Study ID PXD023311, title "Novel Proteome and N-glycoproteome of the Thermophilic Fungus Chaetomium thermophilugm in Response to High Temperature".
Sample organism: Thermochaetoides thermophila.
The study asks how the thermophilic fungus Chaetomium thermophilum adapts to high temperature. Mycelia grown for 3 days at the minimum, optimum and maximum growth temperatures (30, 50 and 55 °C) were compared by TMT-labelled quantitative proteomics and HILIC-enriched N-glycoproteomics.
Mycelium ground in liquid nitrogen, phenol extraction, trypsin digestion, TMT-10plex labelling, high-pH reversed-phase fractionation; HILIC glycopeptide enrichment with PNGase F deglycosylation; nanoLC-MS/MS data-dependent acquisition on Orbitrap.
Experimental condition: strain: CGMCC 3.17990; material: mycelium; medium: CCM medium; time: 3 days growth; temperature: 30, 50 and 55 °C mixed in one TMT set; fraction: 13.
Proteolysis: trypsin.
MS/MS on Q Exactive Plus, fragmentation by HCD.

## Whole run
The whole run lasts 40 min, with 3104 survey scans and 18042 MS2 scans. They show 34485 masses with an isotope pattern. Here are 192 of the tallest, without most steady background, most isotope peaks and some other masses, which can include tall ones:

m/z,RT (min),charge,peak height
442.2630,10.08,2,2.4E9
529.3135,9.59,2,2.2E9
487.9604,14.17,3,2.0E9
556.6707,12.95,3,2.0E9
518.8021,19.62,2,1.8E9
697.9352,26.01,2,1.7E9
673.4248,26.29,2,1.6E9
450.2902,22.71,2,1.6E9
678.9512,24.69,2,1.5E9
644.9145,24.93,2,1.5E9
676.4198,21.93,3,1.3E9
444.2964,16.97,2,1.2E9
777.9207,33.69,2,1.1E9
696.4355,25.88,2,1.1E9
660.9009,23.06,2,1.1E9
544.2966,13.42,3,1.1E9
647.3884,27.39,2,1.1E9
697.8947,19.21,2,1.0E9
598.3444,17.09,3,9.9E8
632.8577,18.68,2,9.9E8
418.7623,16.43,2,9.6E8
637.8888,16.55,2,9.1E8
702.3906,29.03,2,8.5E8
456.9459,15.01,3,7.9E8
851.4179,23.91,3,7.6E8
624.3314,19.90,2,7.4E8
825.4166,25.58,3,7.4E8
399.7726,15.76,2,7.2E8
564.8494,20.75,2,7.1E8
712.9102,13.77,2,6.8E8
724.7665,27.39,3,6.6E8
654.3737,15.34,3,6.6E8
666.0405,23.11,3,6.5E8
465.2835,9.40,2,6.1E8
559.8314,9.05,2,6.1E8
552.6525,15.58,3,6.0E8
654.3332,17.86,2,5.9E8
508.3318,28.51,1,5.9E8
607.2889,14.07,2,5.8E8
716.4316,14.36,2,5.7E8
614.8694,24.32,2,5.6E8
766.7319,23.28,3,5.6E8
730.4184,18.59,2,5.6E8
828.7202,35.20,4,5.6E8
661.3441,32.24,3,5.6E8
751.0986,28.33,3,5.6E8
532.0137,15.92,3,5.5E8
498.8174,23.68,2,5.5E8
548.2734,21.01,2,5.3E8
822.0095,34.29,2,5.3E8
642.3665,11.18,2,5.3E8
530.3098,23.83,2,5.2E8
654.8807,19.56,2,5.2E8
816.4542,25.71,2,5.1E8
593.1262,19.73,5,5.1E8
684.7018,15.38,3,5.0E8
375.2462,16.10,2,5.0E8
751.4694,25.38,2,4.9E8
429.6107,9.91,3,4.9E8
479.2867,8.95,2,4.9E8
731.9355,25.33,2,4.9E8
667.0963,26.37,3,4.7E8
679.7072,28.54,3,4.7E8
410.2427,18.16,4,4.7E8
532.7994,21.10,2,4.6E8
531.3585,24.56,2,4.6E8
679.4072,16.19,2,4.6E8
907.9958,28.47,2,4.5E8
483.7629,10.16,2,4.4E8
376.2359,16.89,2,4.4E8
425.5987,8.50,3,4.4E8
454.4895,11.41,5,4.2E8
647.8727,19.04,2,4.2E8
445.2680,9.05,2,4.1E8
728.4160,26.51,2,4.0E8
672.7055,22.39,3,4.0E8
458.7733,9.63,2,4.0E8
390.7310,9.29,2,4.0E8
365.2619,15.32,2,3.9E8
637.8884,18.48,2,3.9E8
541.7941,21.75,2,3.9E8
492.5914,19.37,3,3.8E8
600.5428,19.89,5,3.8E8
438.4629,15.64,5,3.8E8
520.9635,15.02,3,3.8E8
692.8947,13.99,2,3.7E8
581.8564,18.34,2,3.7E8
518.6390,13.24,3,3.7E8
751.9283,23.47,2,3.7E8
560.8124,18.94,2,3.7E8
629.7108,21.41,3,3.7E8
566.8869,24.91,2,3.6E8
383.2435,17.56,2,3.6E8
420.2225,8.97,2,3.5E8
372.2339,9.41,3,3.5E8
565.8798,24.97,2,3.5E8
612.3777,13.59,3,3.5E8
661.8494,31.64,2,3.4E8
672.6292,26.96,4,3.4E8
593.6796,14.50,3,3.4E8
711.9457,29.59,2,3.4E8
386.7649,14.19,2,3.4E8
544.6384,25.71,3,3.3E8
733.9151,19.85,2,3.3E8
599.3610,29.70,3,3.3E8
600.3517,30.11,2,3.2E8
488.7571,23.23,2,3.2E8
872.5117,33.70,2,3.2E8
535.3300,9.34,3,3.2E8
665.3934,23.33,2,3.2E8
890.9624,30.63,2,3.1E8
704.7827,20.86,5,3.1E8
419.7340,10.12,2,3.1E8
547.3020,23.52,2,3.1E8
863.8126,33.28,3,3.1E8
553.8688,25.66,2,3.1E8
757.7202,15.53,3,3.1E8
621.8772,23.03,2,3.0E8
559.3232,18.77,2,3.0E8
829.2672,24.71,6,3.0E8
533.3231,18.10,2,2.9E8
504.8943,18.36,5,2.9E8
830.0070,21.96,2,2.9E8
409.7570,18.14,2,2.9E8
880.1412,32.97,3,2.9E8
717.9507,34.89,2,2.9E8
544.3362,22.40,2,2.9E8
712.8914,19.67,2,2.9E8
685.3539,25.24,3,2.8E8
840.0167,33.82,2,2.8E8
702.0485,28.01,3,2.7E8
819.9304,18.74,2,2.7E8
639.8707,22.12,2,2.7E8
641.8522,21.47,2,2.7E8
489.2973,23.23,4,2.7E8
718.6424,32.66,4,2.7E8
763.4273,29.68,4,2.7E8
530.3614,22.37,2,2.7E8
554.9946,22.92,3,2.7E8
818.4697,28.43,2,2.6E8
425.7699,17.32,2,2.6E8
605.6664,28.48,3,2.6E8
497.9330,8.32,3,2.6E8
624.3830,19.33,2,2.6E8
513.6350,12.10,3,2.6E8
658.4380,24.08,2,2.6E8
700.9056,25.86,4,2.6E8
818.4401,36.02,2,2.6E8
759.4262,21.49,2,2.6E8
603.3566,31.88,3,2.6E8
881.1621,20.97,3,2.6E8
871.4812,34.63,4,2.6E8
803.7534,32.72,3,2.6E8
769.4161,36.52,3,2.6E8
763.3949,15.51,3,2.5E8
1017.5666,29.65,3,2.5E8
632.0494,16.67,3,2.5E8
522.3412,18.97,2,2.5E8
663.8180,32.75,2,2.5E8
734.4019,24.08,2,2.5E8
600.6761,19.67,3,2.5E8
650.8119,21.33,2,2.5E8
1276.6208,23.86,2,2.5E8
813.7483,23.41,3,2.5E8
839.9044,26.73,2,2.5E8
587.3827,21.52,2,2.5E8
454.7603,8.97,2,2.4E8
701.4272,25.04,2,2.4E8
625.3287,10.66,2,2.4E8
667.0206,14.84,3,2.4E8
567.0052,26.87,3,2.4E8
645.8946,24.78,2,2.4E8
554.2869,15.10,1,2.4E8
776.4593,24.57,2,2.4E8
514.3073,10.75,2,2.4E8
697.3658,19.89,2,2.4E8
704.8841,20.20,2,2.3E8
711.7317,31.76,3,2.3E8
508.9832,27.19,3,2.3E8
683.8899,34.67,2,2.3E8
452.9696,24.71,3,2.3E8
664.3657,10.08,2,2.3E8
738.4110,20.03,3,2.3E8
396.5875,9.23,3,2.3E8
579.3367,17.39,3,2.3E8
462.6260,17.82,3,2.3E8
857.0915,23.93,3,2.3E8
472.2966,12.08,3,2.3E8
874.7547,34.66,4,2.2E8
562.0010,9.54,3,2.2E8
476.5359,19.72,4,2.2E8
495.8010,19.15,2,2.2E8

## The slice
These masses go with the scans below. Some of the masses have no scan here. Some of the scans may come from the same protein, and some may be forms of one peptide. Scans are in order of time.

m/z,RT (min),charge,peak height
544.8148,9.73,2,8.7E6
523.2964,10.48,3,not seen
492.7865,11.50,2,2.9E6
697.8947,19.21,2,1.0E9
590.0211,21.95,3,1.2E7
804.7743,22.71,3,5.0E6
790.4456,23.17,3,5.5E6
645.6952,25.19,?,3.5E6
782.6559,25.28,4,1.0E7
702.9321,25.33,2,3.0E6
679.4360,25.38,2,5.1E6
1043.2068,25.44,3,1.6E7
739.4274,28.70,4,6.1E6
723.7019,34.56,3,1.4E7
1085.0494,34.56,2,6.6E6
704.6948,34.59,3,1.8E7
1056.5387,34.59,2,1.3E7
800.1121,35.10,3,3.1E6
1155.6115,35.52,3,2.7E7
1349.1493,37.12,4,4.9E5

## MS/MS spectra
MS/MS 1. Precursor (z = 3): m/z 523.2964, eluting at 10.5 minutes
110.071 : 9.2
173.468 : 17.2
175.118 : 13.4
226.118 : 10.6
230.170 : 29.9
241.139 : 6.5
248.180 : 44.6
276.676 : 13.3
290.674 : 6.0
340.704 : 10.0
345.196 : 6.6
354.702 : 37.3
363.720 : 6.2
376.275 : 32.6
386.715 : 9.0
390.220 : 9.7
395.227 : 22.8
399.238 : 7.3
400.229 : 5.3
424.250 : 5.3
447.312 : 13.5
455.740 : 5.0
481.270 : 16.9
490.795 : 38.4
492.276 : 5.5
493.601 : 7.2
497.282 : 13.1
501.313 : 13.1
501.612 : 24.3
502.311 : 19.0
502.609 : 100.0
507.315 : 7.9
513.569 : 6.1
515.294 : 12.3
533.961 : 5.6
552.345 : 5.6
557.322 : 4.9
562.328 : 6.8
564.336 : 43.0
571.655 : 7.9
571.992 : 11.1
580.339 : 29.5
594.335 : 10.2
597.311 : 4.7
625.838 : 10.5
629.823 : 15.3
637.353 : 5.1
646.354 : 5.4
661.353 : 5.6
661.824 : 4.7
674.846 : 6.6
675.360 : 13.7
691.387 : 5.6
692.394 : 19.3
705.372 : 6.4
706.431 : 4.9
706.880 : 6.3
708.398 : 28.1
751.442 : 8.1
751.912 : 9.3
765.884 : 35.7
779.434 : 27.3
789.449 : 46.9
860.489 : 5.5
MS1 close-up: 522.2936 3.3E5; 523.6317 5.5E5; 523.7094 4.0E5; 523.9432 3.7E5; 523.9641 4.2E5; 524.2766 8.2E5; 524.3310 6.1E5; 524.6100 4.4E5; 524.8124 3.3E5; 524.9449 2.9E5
Peptide call: [TMT6plex]-GHGVQAPQGMK[TMT6plex], 99%
Source protein: Ras-associating domain-containing protein (CTHT_0028590, G0S7R9, Chaetomium thermophilum)
Annotation: imm(H) 110.071, cleaved tag 230.170, b3 2+ 241.139, b4 2+ 290.674, b5 2+ 354.702, y1 376.275, y5-NH3 2+ 386.715, b6 2+ 390.220, y5 2+ 395.227, b2 424.250, b3 481.270, y2 507.315, a4 552.345, b4-H2O 562.328, y3 564.336, b4 580.339, y4 692.394, b5 708.398, a6 751.442, b6 779.434, y5 789.449, y6 860.489

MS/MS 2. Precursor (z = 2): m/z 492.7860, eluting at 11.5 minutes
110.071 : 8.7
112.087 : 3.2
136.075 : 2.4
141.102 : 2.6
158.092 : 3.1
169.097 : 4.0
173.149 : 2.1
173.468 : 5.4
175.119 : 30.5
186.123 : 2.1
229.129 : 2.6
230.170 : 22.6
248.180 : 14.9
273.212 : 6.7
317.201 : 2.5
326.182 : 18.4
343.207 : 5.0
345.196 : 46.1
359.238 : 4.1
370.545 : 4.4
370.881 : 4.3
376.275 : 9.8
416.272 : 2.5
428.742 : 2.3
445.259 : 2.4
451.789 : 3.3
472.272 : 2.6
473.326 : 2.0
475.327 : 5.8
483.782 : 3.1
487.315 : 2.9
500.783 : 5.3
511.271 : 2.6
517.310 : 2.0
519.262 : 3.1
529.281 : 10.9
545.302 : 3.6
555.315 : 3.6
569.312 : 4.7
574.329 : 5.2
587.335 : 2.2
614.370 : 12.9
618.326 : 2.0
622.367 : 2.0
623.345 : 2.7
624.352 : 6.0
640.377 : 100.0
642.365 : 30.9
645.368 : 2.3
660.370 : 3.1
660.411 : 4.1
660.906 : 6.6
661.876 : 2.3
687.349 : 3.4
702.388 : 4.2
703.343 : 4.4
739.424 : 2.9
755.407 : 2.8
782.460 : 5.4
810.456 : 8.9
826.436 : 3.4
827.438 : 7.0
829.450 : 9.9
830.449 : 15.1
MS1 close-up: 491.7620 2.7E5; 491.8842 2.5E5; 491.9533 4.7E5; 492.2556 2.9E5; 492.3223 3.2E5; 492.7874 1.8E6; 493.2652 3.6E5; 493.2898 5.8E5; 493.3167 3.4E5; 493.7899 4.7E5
Peptide call: [TMT6plex]-DPSLPAR, 95%
Source protein: Uncharacterized protein (CTHT_0063650, G0SEG3, Chaetomium thermophilum)
Annotation: imm(R-NH3) 112.087, internal-PA-CO 141.102, y1-NH3 158.092, internal-PA 169.097, y1 175.119, y2-NH3 229.129, cleaved tag 230.170, a1 317.201, y3-NH3 326.182, y3 343.207, b1 345.196, prec-H2O 2+ 483.782, b3-H2O 511.271, b3 529.281, a4 614.370, y6-H2O 622.367, y6-NH3 623.345, b4-H2O 624.352, y6 640.377, b4 642.365, b5 739.424, a6 782.460, b6 810.456

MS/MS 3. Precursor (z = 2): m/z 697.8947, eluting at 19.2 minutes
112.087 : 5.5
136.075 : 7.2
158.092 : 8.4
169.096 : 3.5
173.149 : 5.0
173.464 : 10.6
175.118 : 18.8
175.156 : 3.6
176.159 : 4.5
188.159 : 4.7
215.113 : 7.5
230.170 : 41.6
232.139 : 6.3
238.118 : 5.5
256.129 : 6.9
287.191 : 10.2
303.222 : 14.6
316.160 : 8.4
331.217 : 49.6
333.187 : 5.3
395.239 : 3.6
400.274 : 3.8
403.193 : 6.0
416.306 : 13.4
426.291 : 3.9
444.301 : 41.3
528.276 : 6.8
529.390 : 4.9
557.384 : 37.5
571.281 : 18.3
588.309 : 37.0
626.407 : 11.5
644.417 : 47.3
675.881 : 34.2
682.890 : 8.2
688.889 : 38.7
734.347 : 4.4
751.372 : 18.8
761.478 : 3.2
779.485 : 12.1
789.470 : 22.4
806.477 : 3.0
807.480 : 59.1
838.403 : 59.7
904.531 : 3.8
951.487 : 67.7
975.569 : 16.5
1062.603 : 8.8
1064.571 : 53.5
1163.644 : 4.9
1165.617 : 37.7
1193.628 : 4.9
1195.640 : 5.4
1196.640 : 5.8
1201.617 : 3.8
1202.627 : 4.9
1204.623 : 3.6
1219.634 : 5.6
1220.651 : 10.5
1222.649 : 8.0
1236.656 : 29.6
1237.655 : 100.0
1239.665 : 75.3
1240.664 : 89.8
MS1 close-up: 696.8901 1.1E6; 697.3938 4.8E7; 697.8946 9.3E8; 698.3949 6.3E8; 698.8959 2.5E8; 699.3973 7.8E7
Peptide call: [TMT6plex]-TILSYPASTGR, 99%
Source protein: Putative mitochondrial peroxiredoxin prx1 protein (CTHT_0047710, G0SAT5, Chaetomium thermophilum)
Annotation: imm(R-NH3) 112.087, imm(Y) 136.075, y1-NH3 158.092, internal-PA 169.096, y1 175.118, y2-NH3 215.113, cleaved tag 230.170, y2 232.139, internal-PAS-H2O 238.118, internal-PAS 256.129, a1 303.222, y3-NH3 316.160, b1 331.217, y3 333.187, y4-NH3 403.193, a2 416.306, b2-H2O 426.291, b2 444.301, a3 529.390, b3 557.384, y6-NH3 571.281, y6 588.309, b4-H2O 626.407, b4 644.417, prec-H2O 2+ 688.889, y7-NH3 734.347, y7 751.372, a5 779.485, b5-H2O 789.470, b5 807.480, y8 838.403, b6 904.531, y9 951.487, b7 975.569, b8 1062.603, y10 1064.571, b9 1163.644

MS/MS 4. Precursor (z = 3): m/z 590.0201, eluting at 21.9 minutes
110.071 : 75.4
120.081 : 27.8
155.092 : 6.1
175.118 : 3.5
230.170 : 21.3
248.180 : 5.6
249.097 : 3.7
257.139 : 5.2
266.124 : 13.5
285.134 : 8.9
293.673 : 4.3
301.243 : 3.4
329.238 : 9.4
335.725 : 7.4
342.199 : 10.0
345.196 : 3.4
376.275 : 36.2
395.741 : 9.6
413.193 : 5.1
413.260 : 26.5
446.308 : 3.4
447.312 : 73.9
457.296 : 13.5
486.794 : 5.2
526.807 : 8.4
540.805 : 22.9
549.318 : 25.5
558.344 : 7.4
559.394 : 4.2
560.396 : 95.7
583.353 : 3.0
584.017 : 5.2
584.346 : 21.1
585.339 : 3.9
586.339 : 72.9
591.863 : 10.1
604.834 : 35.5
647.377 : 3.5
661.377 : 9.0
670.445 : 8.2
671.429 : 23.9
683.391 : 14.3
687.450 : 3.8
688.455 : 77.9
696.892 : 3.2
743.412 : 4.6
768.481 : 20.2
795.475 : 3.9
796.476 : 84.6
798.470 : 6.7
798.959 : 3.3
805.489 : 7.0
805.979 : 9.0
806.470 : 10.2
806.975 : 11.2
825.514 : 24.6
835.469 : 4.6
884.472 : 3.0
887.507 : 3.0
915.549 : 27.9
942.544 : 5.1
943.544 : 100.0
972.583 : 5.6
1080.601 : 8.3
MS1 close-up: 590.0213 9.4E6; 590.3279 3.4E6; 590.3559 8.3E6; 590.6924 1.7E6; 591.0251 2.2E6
Peptide call: [TMT6plex]-VQEPLFHQLAK[TMT6plex], 99%
Source protein: Serine/threonine-protein phosphatase 2A 56 kDa regulatory subunit (CTHT_0061290, G0SF98, Chaetomium thermophilum)
Annotation: imm(H) 110.071, imm(F) 120.081, cleaved tag 230.170, internal-FH-CO 257.139, internal-HQ 266.124, internal-FH 285.134, a1 301.243, b1 329.238, y1 376.275, internal-FHQ 413.193, y5 2+ 413.260, y2 447.312, b2 457.296, y6 2+ 486.794, b7 2+ 540.805, a3 558.344, y3 560.396, y8-NH3 2+ 583.353, prec-H2O 3+ 584.017, prec-NH3 3+ 584.346, b3 586.339, y8 2+ 591.863, b8 2+ 604.834, y9-H2O 2+ 647.377, b9 2+ 661.377, y4-H2O 670.445, y4-NH3 671.429, b4 683.391, y4 688.455, b10 2+ 696.892, a5 768.481, b5 796.476, y5 825.514, a6 915.549, b6 943.544, y6 972.583, b7 1080.601

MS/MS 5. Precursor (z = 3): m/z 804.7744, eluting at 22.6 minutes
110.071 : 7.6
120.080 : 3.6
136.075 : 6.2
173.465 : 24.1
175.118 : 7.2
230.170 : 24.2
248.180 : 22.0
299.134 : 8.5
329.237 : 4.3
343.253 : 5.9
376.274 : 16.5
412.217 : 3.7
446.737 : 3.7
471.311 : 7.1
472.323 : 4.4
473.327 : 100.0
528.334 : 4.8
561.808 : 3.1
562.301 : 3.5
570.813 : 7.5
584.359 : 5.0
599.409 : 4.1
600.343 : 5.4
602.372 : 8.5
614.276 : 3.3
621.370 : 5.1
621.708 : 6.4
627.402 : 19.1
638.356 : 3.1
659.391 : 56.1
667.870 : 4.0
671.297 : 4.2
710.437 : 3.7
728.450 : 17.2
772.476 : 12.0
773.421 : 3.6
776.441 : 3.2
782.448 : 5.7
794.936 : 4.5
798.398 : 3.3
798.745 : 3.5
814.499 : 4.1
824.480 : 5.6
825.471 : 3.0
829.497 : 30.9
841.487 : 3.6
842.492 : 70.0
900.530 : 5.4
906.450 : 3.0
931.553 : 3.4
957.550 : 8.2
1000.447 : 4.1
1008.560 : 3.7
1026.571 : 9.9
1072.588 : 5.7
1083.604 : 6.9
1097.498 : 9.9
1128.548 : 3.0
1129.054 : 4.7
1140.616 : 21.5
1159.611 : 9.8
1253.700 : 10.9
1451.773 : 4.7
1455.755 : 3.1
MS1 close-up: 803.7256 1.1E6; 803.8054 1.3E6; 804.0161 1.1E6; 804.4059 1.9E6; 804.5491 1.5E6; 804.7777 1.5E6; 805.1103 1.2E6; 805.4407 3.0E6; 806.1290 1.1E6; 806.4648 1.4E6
Peptide call: [TMT6plex]-LQGVTNPSGGLSDGAGLGEPK[TMT6plex], 99%
Source protein: Glucoamylase (CTHT_0002240, G0RZA2, Chaetomium thermophilum)
Annotation: cleaved tag 230.170, internal-NPS 299.134, b1 343.253, y1 376.274, internal-VTNP 412.217, b2 471.311, y2 473.327, b3 528.334, y3-H2O 584.359, a4 599.409, y3 602.372, b4 627.402, y4 659.391, b5-H2O 710.437, b5 728.450, y5 772.476, a6 814.499, b6-H2O 824.480, b6-NH3 825.471, y6 829.497, b6 842.492, y7 900.530, y8 957.550, b8-H2O 1008.560, b8 1026.571, y9 1072.588, b9 1083.604, b10 1140.616, y10 1159.611, b11 1253.700, b13 1455.755

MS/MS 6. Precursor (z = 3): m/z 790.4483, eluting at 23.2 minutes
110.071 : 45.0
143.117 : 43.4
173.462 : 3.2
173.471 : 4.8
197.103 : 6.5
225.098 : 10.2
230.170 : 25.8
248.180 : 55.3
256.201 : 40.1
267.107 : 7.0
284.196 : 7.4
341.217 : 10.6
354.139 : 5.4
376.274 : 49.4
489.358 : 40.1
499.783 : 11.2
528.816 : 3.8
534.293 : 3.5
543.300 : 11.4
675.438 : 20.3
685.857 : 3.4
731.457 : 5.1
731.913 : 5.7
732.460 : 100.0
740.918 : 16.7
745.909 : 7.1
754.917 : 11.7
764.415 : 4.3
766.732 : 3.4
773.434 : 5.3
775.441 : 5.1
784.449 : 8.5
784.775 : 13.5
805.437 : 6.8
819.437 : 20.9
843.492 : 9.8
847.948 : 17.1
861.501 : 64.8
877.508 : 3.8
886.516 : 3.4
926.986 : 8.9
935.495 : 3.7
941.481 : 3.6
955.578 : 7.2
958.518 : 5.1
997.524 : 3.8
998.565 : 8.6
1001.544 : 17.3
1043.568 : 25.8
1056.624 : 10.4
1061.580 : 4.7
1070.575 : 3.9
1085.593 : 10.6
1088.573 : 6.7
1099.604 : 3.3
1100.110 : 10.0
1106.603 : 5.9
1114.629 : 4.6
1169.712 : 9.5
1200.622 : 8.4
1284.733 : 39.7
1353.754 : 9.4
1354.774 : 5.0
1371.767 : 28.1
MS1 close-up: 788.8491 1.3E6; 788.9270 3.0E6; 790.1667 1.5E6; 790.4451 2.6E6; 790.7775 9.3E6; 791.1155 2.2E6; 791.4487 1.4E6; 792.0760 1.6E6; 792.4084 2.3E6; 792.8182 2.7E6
Peptide call: no reliable match

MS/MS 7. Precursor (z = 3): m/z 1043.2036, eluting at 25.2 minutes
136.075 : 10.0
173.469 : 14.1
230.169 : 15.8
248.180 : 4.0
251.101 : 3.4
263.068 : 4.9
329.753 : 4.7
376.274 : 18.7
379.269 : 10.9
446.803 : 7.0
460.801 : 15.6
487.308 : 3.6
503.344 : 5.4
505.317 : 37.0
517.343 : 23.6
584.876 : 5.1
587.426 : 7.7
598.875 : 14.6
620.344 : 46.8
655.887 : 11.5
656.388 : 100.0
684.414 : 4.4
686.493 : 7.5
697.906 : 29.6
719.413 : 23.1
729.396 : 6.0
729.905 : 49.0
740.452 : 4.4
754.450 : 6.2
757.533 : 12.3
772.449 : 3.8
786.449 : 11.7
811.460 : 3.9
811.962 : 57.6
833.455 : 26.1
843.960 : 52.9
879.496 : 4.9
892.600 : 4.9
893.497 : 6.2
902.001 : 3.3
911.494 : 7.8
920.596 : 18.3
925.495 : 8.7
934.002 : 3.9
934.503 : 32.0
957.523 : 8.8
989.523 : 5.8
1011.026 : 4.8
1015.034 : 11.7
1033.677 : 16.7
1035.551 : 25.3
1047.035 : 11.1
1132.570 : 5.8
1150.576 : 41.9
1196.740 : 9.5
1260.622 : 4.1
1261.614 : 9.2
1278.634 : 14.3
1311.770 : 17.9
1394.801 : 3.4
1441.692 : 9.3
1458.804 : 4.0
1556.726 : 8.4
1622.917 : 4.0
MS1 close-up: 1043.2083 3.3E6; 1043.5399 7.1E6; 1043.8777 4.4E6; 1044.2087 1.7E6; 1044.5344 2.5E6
Peptide call: [TMT6plex]-K[TMT6plex]VAYLYDM[Oxidation]IDYQDTTNVDEK[TMT6plex], 99%
Source protein: Putative mitochondrial peroxiredoxin prx1 protein (CTHT_0047710, G0SAT5, Chaetomium thermophilum)
Annotation: imm(Y) 136.075, cleaved tag 230.169, internal-DM[Oxidation] 263.068, y1 376.274, b3 2+ 379.269, b4 2+ 460.801, y2-H2O 487.308, y2 505.317, b5 2+ 517.343, b1 587.426, b6 2+ 598.875, y3 620.344, b7 2+ 656.388, b2 686.493, y4 719.413, b8 2+ 729.905, b3 757.533, b9 2+ 786.449, y5 833.455, b10 2+ 843.960, a4 892.600, b4 920.596, b11 2+ 925.495, y6 934.503, b12 2+ 989.523, b5 1033.677, y7 1035.551, b13 2+ 1047.035, y8-H2O 1132.570, y8 1150.576, b6 1196.740, y9-H2O 1260.622, y9-NH3 1261.614, y9 1278.634, b7 1311.770, b8-CH4SO 1394.801, y10 1441.692, b8 1458.804, y11 1556.726, b10-CH4SO 1622.917

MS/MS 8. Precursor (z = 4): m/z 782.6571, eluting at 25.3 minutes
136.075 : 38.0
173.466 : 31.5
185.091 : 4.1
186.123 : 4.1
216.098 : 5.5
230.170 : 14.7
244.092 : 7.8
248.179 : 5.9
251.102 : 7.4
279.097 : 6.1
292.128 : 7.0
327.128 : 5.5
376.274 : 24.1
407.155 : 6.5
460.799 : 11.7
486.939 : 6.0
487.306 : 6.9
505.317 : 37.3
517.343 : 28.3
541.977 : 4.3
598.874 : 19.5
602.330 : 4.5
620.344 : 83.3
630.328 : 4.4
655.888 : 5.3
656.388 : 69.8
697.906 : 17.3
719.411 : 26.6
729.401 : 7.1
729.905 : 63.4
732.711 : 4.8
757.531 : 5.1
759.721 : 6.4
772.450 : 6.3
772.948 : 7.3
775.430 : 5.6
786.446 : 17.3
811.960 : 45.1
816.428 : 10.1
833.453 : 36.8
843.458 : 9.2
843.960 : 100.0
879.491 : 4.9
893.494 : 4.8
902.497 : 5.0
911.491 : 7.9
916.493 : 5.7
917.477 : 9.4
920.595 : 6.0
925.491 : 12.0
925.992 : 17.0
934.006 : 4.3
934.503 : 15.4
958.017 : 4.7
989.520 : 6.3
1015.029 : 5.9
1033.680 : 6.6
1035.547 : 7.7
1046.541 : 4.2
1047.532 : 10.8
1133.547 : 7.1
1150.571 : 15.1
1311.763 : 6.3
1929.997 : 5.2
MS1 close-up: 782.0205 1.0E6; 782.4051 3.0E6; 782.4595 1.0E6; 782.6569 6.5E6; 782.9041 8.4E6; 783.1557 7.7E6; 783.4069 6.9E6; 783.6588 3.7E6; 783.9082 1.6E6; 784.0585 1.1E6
Same neutral mass as scan 7, at another charge and at about the same time. The peaks in common include that scan's y1, y2, y3, y4, y5, y6, y7 and y8.
Peptide call: [TMT6plex]-K[TMT6plex]VAYLYDM[Oxidation]IDYQDTTNVDEK[TMT6plex], 99%
Source protein: Putative mitochondrial peroxiredoxin prx1 protein (CTHT_0047710, G0SAT5, Chaetomium thermophilum)
Annotation: imm(Y) 136.075, internal-TN 216.098, cleaved tag 230.170, internal-QD 244.092, internal-YD-CO 251.102, internal-YD 279.097, internal-YQ 292.128, y1 376.274, internal-DYQ 407.155, b4 2+ 460.799, y2-H2O 487.306, y2 505.317, b5 2+ 517.343, b6 2+ 598.874, y3-H2O 602.330, y3 620.344, b7 2+ 656.388, y4 719.411, b8 2+ 729.905, b3 757.531, b9 2+ 786.446, y5-NH3 816.428, y5 833.453, b10 2+ 843.960, y6-H2O 916.493, y6-NH3 917.477, b4 920.595, b11 2+ 925.491, b11 2+ iso1 925.992, y6 934.503, b12 2+ 989.520, b5 1033.680, y7 1035.547, y8-NH3 1133.547, y8 1150.571, b7 1311.763

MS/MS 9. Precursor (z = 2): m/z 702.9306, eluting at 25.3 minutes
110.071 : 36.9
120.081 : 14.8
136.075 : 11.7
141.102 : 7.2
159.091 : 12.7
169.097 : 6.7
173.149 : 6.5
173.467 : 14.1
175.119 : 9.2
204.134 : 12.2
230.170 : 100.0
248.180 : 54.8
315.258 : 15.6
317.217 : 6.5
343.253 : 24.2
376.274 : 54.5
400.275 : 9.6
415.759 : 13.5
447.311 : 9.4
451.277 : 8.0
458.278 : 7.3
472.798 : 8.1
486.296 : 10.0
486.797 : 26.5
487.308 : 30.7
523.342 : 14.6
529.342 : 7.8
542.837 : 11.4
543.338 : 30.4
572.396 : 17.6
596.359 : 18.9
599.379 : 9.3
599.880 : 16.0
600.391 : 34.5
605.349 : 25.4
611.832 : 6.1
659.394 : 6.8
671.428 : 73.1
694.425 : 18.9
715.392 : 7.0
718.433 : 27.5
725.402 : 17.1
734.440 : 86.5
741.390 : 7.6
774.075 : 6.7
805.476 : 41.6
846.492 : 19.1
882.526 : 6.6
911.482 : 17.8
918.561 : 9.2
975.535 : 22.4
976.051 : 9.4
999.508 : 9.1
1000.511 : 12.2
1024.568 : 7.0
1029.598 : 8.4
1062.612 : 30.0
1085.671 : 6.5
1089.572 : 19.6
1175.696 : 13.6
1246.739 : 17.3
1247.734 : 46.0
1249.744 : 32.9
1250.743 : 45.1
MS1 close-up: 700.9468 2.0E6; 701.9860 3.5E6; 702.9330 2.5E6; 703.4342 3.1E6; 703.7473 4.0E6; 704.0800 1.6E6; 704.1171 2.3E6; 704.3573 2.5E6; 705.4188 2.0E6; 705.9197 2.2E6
Peptide call: [TMT6plex]-LGSIAPNFK[TMT6plex], 99%
Source protein: Putative mitochondrial peroxiredoxin prx1 protein (CTHT_0047710, G0SAT5, Chaetomium thermophilum)
Annotation: imm(F) 120.081, cleaved tag 230.170, a1 315.258, b1 343.253, y1 376.274, b2 400.275, b3 487.308, y2 523.342, a4 572.396, b4 600.391, b5 671.428, prec-NH3 2+ 694.425, y4 734.440, y5 805.476, b7 882.526, y6 918.561, b8 1029.598, y8 1062.612

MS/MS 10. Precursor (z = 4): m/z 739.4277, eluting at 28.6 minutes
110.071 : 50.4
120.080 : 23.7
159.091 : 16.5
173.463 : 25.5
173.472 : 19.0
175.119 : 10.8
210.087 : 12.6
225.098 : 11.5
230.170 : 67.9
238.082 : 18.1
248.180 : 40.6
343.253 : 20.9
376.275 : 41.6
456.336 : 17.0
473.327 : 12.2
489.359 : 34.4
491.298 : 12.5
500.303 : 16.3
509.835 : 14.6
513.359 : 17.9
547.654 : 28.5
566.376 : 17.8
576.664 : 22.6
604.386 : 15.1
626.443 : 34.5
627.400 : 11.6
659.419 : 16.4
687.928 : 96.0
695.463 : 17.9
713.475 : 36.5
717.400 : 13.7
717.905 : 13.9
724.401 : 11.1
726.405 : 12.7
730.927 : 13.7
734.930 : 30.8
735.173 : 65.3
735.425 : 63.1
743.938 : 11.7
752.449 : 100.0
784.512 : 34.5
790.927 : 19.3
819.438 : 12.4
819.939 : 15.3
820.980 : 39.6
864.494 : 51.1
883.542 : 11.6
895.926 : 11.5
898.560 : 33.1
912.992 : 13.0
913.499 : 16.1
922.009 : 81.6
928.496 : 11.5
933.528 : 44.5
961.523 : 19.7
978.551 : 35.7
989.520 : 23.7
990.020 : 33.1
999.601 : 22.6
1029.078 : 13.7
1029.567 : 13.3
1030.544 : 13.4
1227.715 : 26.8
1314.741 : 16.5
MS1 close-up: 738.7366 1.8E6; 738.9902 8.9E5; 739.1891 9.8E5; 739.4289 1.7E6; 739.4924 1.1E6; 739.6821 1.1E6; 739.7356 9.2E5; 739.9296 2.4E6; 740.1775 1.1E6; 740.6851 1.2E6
Peptide call: [TMT6plex]-LIGLSANTLDSHEGWIK[TMT6plex]D[Carbamidomethyl]IK[TMT6plex], 70%
Source protein: Putative mitochondrial peroxiredoxin prx1 protein (CTHT_0047710, G0SAT5, Chaetomium thermophilum), if the peptide is right
Annotation: imm(H) 110.071, imm(W) 159.091, internal-SH 225.098, cleaved tag 230.170, b1 343.253, y1 376.275, b2 456.336, y2 489.359, y4 2+ 509.835, b3 513.359, y9 3+ 547.654, y5 2+ 566.376, y10 3+ 576.664, b4 626.443, y6 2+ 659.419, y7 2+ 687.928, b5-H2O 695.463, b5 713.475, b12-H2O 2+ 717.400, b12-H2O 2+ iso1 717.905, y14 3+ 724.401, b12 2+ 726.405, prec-H2O 4+ 734.930, prec-NH3 4+ 735.173, prec-NH3 4+ iso1 735.425, y8-NH3 2+ 743.938, y8 2+ 752.449, b6 784.512, b13 2+ 790.927, b14 2+ 819.438, b14 2+ iso1 819.939, y9 2+ 820.980, y10 2+ 864.494, b7 898.560, y11-NH3 2+ 913.499, y11 2+ 922.009, y12 2+ 978.551, b8 999.601, y13 2+ 1029.078, b10 1227.715, b11 1314.741

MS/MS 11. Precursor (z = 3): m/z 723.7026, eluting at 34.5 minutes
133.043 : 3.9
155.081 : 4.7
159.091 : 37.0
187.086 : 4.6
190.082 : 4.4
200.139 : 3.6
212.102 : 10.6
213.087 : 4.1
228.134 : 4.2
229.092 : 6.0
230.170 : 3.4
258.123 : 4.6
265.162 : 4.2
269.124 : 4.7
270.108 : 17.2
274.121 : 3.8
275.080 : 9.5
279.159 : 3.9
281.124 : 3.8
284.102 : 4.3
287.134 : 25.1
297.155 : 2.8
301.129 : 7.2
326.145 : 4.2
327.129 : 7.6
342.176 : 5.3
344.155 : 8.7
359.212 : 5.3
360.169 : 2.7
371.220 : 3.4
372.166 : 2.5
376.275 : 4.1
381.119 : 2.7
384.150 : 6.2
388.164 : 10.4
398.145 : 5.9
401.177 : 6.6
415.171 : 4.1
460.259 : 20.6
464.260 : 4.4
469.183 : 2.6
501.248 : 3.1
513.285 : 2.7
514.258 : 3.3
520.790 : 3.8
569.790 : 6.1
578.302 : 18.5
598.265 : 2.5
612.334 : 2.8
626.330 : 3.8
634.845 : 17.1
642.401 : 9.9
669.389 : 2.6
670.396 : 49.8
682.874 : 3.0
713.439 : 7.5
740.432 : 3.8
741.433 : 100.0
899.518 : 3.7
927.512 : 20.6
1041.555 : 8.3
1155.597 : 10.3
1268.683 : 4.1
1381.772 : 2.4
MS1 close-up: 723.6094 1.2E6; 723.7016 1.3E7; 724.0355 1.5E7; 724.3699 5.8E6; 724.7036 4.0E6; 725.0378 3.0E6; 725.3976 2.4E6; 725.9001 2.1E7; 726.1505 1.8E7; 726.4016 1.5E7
Peptide call: [TMT6plex]-ETPIAWNNLLC[Carbamidomethyl]NIGGPNG, 99%
Source protein: Glucoamylase (CTHT_0002240, G0RZA2, Chaetomium thermophilum)
Annotation: imm(C(cam)) 133.043, internal-GP 155.081, imm(W) 159.091, y2 190.082, internal-NL-CO 200.139, internal-PN 212.102, internal-NL 228.134, internal-NN 229.092, cleaved tag 230.170, internal-AW 258.123, y3-H2O 269.124, y3-NH3 270.108, internal-LC[Carbamidomethyl] 274.121, internal-C[Carbamidomethyl]N 275.080, y3 287.134, internal-WN 301.129, y4-H2O 326.145, y4-NH3 327.129, internal-NNL 342.176, y4 344.155, b1 359.212, internal-AWN 372.166, y5-NH3 384.150, internal-LC[Carbamidomethyl]N 388.164, y5 401.177, internal-WNN 415.171, b2 460.259, internal-NLLC[Carbamidomethyl] 501.248, y6 514.258, a4 642.401, b4 670.396, a5 713.439, b5 741.433, a6 899.518, b6 927.512, b7 1041.555, b8 1155.597, b9 1268.683, b10 1381.772

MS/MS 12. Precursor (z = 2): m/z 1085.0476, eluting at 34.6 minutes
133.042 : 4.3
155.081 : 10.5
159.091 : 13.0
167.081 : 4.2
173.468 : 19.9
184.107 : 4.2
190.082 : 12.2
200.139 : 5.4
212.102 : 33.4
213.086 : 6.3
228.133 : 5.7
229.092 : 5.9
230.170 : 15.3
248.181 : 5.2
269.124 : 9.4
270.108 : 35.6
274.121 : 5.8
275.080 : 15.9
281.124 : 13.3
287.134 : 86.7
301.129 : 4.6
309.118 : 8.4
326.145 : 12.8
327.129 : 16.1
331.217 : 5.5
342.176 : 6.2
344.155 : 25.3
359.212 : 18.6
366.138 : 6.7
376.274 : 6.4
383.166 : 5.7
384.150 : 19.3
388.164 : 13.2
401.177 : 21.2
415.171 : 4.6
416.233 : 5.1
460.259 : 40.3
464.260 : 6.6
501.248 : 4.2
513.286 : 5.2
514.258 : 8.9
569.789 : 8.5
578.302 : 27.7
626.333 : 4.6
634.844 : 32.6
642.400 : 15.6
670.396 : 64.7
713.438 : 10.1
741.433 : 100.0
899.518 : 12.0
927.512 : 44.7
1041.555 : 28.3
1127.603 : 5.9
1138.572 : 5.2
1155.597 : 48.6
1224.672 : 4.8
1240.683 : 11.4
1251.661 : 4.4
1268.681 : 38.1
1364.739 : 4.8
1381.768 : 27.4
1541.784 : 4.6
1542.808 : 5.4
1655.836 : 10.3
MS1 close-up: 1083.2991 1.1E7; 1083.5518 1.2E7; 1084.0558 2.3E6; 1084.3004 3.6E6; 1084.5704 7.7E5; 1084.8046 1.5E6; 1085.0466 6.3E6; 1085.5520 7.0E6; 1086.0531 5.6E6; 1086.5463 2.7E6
The same neutral mass as scan 11, at another charge and at about the same time. The peaks in common include that scan's b8, b9, b10, y2, y3, y4, y5 and y6.
Peptide call: [TMT6plex]-ETPIAWNNLLC[Carbamidomethyl]NIGGPNG, 99%
Source protein: Glucoamylase (CTHT_0002240, G0RZA2, Chaetomium thermophilum)
Annotation: imm(C(cam)) 133.042, internal-GP 155.081, imm(W) 159.091, internal-PN-CO 184.107, y2 190.082, internal-NL-CO 200.139, internal-PN 212.102, internal-NL 228.133, internal-NN 229.092, cleaved tag 230.170, y3-H2O 269.124, y3-NH3 270.108, internal-LC[Carbamidomethyl] 274.121, internal-C[Carbamidomethyl]N 275.080, y3 287.134, internal-WN 301.129, y4-H2O 326.145, y4-NH3 327.129, a1 331.217, internal-NNL 342.176, y4 344.155, b1 359.212, y5-NH3 384.150, internal-LC[Carbamidomethyl]N 388.164, y5 401.177, internal-WNN 415.171, b2 460.259, internal-NLLC[Carbamidomethyl] 501.248, y6 514.258, a4 642.400, b4 670.396, a5 713.438, b5 741.433, a6 899.518, b6 927.512, b7 1041.555, a8 1127.603, b8-NH3 1138.572, b8 1155.597, a9 1240.683, b9-NH3 1251.661, b9 1268.681, b10-NH3 1364.739, b10 1381.768, b11 1541.784, b12 1655.836

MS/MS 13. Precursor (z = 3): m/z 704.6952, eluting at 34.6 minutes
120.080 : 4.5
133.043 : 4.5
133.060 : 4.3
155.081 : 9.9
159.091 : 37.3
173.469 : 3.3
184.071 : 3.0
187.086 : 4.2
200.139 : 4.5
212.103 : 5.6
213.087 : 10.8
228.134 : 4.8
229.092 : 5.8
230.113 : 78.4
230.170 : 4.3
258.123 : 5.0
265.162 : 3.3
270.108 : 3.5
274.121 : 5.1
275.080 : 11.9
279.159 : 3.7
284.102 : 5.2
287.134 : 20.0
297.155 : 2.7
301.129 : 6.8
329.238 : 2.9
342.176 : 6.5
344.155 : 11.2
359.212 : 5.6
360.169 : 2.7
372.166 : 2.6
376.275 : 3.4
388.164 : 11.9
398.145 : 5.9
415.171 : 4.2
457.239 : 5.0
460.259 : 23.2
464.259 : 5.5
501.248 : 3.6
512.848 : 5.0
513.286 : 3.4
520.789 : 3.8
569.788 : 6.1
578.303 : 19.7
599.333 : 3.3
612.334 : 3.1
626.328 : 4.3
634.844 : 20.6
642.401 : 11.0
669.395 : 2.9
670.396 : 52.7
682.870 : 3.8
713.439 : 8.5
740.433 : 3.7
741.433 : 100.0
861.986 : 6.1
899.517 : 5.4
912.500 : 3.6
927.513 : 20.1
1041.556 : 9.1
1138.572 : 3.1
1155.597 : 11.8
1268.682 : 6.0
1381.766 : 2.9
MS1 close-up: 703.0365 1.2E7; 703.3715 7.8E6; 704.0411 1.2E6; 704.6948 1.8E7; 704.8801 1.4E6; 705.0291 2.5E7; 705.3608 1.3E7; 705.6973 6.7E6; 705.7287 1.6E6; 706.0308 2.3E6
Compared with scan 12, this peptide measures about 57.02 Da lighter. The peaks in common include scan 12's b2, b4, b5, b6, b7, b8, b9 and b10. Moved by the same mass: scan 12's y2 to 133.060 (y1 here), y3 to 230.113 (y2 here), y4 to 287.134 (y3 here), y5 to 344.155 (y4 here), y6 to 457.239 (y5 here).
Peptide call: [TMT6plex]-ETPIAWNNLLC[Carbamidomethyl]NIGGPN, 99%
Source protein: Glucoamylase (CTHT_0002240, G0RZA2, Chaetomium thermophilum)
Annotation: imm(C(cam)) 133.043, y1 133.060, internal-GP 155.081, imm(W) 159.091, internal-NL-CO 200.139, y2-H2O 212.103, y2-NH3 213.087, internal-NL 228.134, internal-NN 229.092, y2 230.113, cleaved tag 230.170, internal-AW 258.123, y3-NH3 270.108, internal-LC[Carbamidomethyl] 274.121, internal-C[Carbamidomethyl]N 275.080, y3 287.134, internal-WN 301.129, internal-NNL 342.176, y4 344.155, b1 359.212, internal-AWN 372.166, internal-LC[Carbamidomethyl]N 388.164, internal-WNN 415.171, y5 457.239, b2 460.259, internal-NLLC[Carbamidomethyl] 501.248, a4 642.401, b4 670.396, a5 713.439, b5 741.433, a6 899.517, b6 927.513, b7 1041.556, b8-NH3 1138.572, b8 1155.597, b9 1268.682, b10 1381.766

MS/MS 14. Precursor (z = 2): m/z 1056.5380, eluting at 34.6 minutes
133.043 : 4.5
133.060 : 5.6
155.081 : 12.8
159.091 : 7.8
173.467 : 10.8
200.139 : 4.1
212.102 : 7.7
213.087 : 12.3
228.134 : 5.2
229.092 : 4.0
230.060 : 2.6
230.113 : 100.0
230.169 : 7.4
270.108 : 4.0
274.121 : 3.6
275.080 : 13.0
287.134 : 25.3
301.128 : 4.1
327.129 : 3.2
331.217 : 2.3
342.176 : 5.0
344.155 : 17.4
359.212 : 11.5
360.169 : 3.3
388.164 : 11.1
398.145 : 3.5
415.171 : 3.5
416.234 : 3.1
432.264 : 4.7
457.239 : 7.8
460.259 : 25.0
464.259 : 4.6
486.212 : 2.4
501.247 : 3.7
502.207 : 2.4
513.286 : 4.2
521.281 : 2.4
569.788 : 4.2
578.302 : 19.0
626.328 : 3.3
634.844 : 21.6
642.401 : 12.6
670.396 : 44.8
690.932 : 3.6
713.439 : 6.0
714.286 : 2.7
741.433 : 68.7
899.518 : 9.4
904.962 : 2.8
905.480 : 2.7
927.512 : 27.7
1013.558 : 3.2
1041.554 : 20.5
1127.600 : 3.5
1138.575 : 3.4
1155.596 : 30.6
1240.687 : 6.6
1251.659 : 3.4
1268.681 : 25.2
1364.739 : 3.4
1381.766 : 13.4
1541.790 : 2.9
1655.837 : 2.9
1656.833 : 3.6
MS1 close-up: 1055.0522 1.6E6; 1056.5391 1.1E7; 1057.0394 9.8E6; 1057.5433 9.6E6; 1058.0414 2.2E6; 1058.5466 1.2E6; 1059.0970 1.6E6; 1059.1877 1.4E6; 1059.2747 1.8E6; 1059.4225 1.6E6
The same neutral mass as scan 13, in a different charge state and at about the same time. The peaks in common include scan 13's b8, b9, b10, y1, y2, y3, y4 and y5.
Peptide call: [TMT6plex]-ETPIAWNNLLC[Carbamidomethyl]NIGGPN, 99%
Source protein: Glucoamylase (CTHT_0002240, G0RZA2, Chaetomium thermophilum)
Annotation: imm(C(cam)) 133.043, y1 133.060, internal-GP 155.081, imm(W) 159.091, internal-NL-CO 200.139, y2-H2O 212.102, y2-NH3 213.087, internal-NL 228.134, internal-NN 229.092, y2 230.113, cleaved tag 230.169, y3-NH3 270.108, internal-LC[Carbamidomethyl] 274.121, internal-C[Carbamidomethyl]N 275.080, y3 287.134, internal-WN 301.128, y4-NH3 327.129, a1 331.217, internal-NNL 342.176, y4 344.155, b1 359.212, internal-LC[Carbamidomethyl]N 388.164, internal-WNN 415.171, a2 432.264, y5 457.239, b2 460.259, internal-NLLC[Carbamidomethyl] 501.247, a4 642.401, b4 670.396, a5 713.439, y7-NH3 714.286, b5 741.433, a6 899.518, b6 927.512, a7 1013.558, b7 1041.554, a8 1127.600, b8-NH3 1138.575, b8 1155.596, a9 1240.687, b9-NH3 1251.659, b9 1268.681, b10-NH3 1364.739, b10 1381.766, b11 1541.790, b12 1655.837, b12 iso1 1656.833

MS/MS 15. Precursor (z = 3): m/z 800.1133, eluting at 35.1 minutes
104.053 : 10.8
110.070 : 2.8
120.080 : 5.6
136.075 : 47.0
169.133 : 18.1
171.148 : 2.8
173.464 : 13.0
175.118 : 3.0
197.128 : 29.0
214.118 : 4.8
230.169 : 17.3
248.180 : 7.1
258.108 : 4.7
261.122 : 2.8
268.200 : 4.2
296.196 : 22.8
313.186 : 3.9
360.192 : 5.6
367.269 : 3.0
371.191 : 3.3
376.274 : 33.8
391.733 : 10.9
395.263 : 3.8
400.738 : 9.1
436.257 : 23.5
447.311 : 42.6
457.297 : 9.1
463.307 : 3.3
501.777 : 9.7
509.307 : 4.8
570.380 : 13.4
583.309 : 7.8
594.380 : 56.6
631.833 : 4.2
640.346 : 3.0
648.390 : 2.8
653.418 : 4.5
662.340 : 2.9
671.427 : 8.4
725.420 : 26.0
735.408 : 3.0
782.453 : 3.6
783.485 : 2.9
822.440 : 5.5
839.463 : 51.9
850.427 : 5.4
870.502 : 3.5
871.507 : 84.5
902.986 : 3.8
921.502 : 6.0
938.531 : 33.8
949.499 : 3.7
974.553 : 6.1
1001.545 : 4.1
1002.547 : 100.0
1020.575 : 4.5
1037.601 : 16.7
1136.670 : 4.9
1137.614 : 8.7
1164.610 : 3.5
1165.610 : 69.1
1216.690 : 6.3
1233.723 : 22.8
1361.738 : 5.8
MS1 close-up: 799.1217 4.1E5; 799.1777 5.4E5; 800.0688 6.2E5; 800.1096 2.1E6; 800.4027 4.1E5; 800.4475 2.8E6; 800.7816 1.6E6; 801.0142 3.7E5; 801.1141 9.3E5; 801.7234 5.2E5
Peptide call: [TMT6plex]-QVITEAMYPVVVNMFAK[TMT6plex], 99%
Source protein: Serine/threonine-protein phosphatase 2A 56 kDa regulatory subunit (CTHT_0061290, G0SF98, Chaetomium thermophilum)
Annotation: imm(M) 104.053, imm(F) 120.080, imm(Y) 136.075, internal-PV-CO 169.133, internal-PV 197.128, internal-VN 214.118, cleaved tag 230.169, internal-YP 261.122, internal-PVV 296.196, internal-VVN 313.186, internal-YPV 360.192, y1 376.274, internal-PVVV 395.263, y2 447.311, b2 457.297, internal-PVVVN 509.307, b3 570.380, y3 594.380, internal-PVVVNM 640.346, b4-H2O 653.418, b4 671.427, y4 725.420, b5-H2O 782.453, y5-NH3 822.440, y5 839.463, b6 871.507, y6-NH3 921.502, y6 938.531, a7 974.553, b7 1002.547, y7-NH3 1020.575, y7 1037.601, y8 1136.670, a8 1137.614, b8 1165.610, y9-NH3 1216.690, y9 1233.723, b10 1361.738

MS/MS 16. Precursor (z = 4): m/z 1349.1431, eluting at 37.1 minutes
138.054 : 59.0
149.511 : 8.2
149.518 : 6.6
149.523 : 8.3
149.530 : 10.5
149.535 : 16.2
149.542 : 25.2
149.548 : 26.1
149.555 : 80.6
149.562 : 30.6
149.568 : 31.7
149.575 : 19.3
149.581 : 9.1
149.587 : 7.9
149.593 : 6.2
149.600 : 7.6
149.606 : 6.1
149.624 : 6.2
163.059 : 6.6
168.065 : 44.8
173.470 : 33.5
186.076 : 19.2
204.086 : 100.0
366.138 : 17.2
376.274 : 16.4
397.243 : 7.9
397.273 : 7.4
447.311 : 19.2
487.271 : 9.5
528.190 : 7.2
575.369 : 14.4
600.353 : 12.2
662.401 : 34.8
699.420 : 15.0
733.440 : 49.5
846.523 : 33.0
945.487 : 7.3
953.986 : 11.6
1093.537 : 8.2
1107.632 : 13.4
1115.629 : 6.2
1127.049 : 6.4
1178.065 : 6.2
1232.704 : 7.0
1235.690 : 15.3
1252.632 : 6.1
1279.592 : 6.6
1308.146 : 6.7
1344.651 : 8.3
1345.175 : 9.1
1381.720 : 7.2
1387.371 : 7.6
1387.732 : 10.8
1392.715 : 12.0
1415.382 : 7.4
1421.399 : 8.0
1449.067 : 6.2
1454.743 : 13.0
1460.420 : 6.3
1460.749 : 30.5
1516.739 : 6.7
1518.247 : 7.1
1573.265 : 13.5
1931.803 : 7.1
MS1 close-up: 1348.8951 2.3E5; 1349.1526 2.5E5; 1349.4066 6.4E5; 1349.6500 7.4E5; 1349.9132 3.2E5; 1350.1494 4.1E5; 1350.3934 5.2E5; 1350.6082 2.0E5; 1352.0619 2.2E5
Peptide call: [TMT6plex]-DAALVFTSVVDSFSHTYNSTLQTNIQNFIASQAK[TMT6plex], glycosylated (about 1216 Da of glycan, composition uncertain), taking the precursor as the M+1 isotope peak, 90%
Source protein: Glucoamylase (CTHT_0002240, G0RZA2, Chaetomium thermophilum)
Annotation: HexNAc fragment oxonium 138.054, HexNAc-2H2O oxonium 168.065, HexNAc-H2O oxonium 186.076, HexNAc oxonium 204.086, HexHexNAc oxonium 366.138, y1 376.274, y2 447.311, b3 487.271, Hex2HexNAc oxonium 528.190, y3 575.369, b4 600.353, y4 662.401, b5 699.420, y5 733.440, y6 846.523, b16 2+ 953.986, y8 1107.632, b9-H2O 1115.629, b19-H2O 2+ 1127.049, b20-NH3 2+ 1178.065, b10 1232.704, y9 1235.690, Y0 3+ 1392.715, Y1 3+ 1460.420, Y1 3+ iso1 1460.749

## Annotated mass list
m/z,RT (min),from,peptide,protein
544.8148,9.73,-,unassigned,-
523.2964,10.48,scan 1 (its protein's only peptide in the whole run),[TMT6plex]-GHGVQAPQGMK[TMT6plex],Ras-associating domain-containing protein (G0S7R9) (rests on one peptide)
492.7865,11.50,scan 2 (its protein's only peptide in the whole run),[TMT6plex]-DPSLPAR,Uncharacterized protein (G0SEG3) (rests on one peptide)
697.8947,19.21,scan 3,[TMT6plex]-TILSYPASTGR,Putative mitochondrial peroxiredoxin prx1 protein (G0SAT5)
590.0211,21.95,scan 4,[TMT6plex]-VQEPLFHQLAK[TMT6plex],Serine/threonine-protein phosphatase 2A 56 kDa regulatory subunit (G0SF98)
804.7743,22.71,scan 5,[TMT6plex]-LQGVTNPSGGLSDGAGLGEPK[TMT6plex],Glucoamylase (G0RZA2)
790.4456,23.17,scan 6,unassigned,-
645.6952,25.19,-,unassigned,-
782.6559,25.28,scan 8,[TMT6plex]-K[TMT6plex]VAYLYDM[Oxidation]IDYQDTTNVDEK[TMT6plex],Putative mitochondrial peroxiredoxin prx1 protein (G0SAT5)
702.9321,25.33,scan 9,[TMT6plex]-LGSIAPNFK[TMT6plex],Putative mitochondrial peroxiredoxin prx1 protein (G0SAT5)
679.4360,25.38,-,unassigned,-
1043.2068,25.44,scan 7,[TMT6plex]-K[TMT6plex]VAYLYDM[Oxidation]IDYQDTTNVDEK[TMT6plex],Putative mitochondrial peroxiredoxin prx1 protein (G0SAT5)
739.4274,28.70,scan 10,[TMT6plex]-LIGLSANTLDSHEGWIK[TMT6plex]D[Carbamidomethyl]IK[TMT6plex] (uncertain),"Putative mitochondrial peroxiredoxin prx1 protein (G0SAT5), if the peptide is right"
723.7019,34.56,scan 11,[TMT6plex]-ETPIAWNNLLC[Carbamidomethyl]NIGGPNG,Glucoamylase (G0RZA2)
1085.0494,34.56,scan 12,[TMT6plex]-ETPIAWNNLLC[Carbamidomethyl]NIGGPNG,Glucoamylase (G0RZA2)
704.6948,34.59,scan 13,[TMT6plex]-ETPIAWNNLLC[Carbamidomethyl]NIGGPN,Glucoamylase (G0RZA2)
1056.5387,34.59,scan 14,[TMT6plex]-ETPIAWNNLLC[Carbamidomethyl]NIGGPN,Glucoamylase (G0RZA2)
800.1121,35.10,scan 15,[TMT6plex]-QVITEAMYPVVVNMFAK[TMT6plex],Serine/threonine-protein phosphatase 2A 56 kDa regulatory subunit (G0SF98)
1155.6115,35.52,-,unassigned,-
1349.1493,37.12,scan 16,"[TMT6plex]-DAALVFTSVVDSFSHTYNSTLQTNIQNFIASQAK[TMT6plex] plus an N-glycan near 1216 Da; its composition is open, taking the precursor as the M+1 isotope peak",Glucoamylase (G0RZA2)

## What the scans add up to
- Scans 3, 7, 8 and 9: 3 peptides of Putative mitochondrial peroxiredoxin prx1 protein (CTHT_0047710, G0SAT5, Chaetomium thermophilum). These scans cover residues 12-20, 110-129 and 149-159 of its 225 residues. Scan 10 may belong here too.
- Scans 4 and 15: 2 peptides of Serine/threonine-protein phosphatase 2A 56 kDa regulatory subunit (CTHT_0061290, G0SF98, Chaetomium thermophilum). These scans cover residues 252-268 and 490-500 of its 696 residues.
- Scans 5, 11, 12, 13, 14 and 16: 4 peptides of Glucoamylase (CTHT_0002240, G0RZA2, Chaetomium thermophilum). These scans cover residues 75-92 and 121-175 of its 667 residues.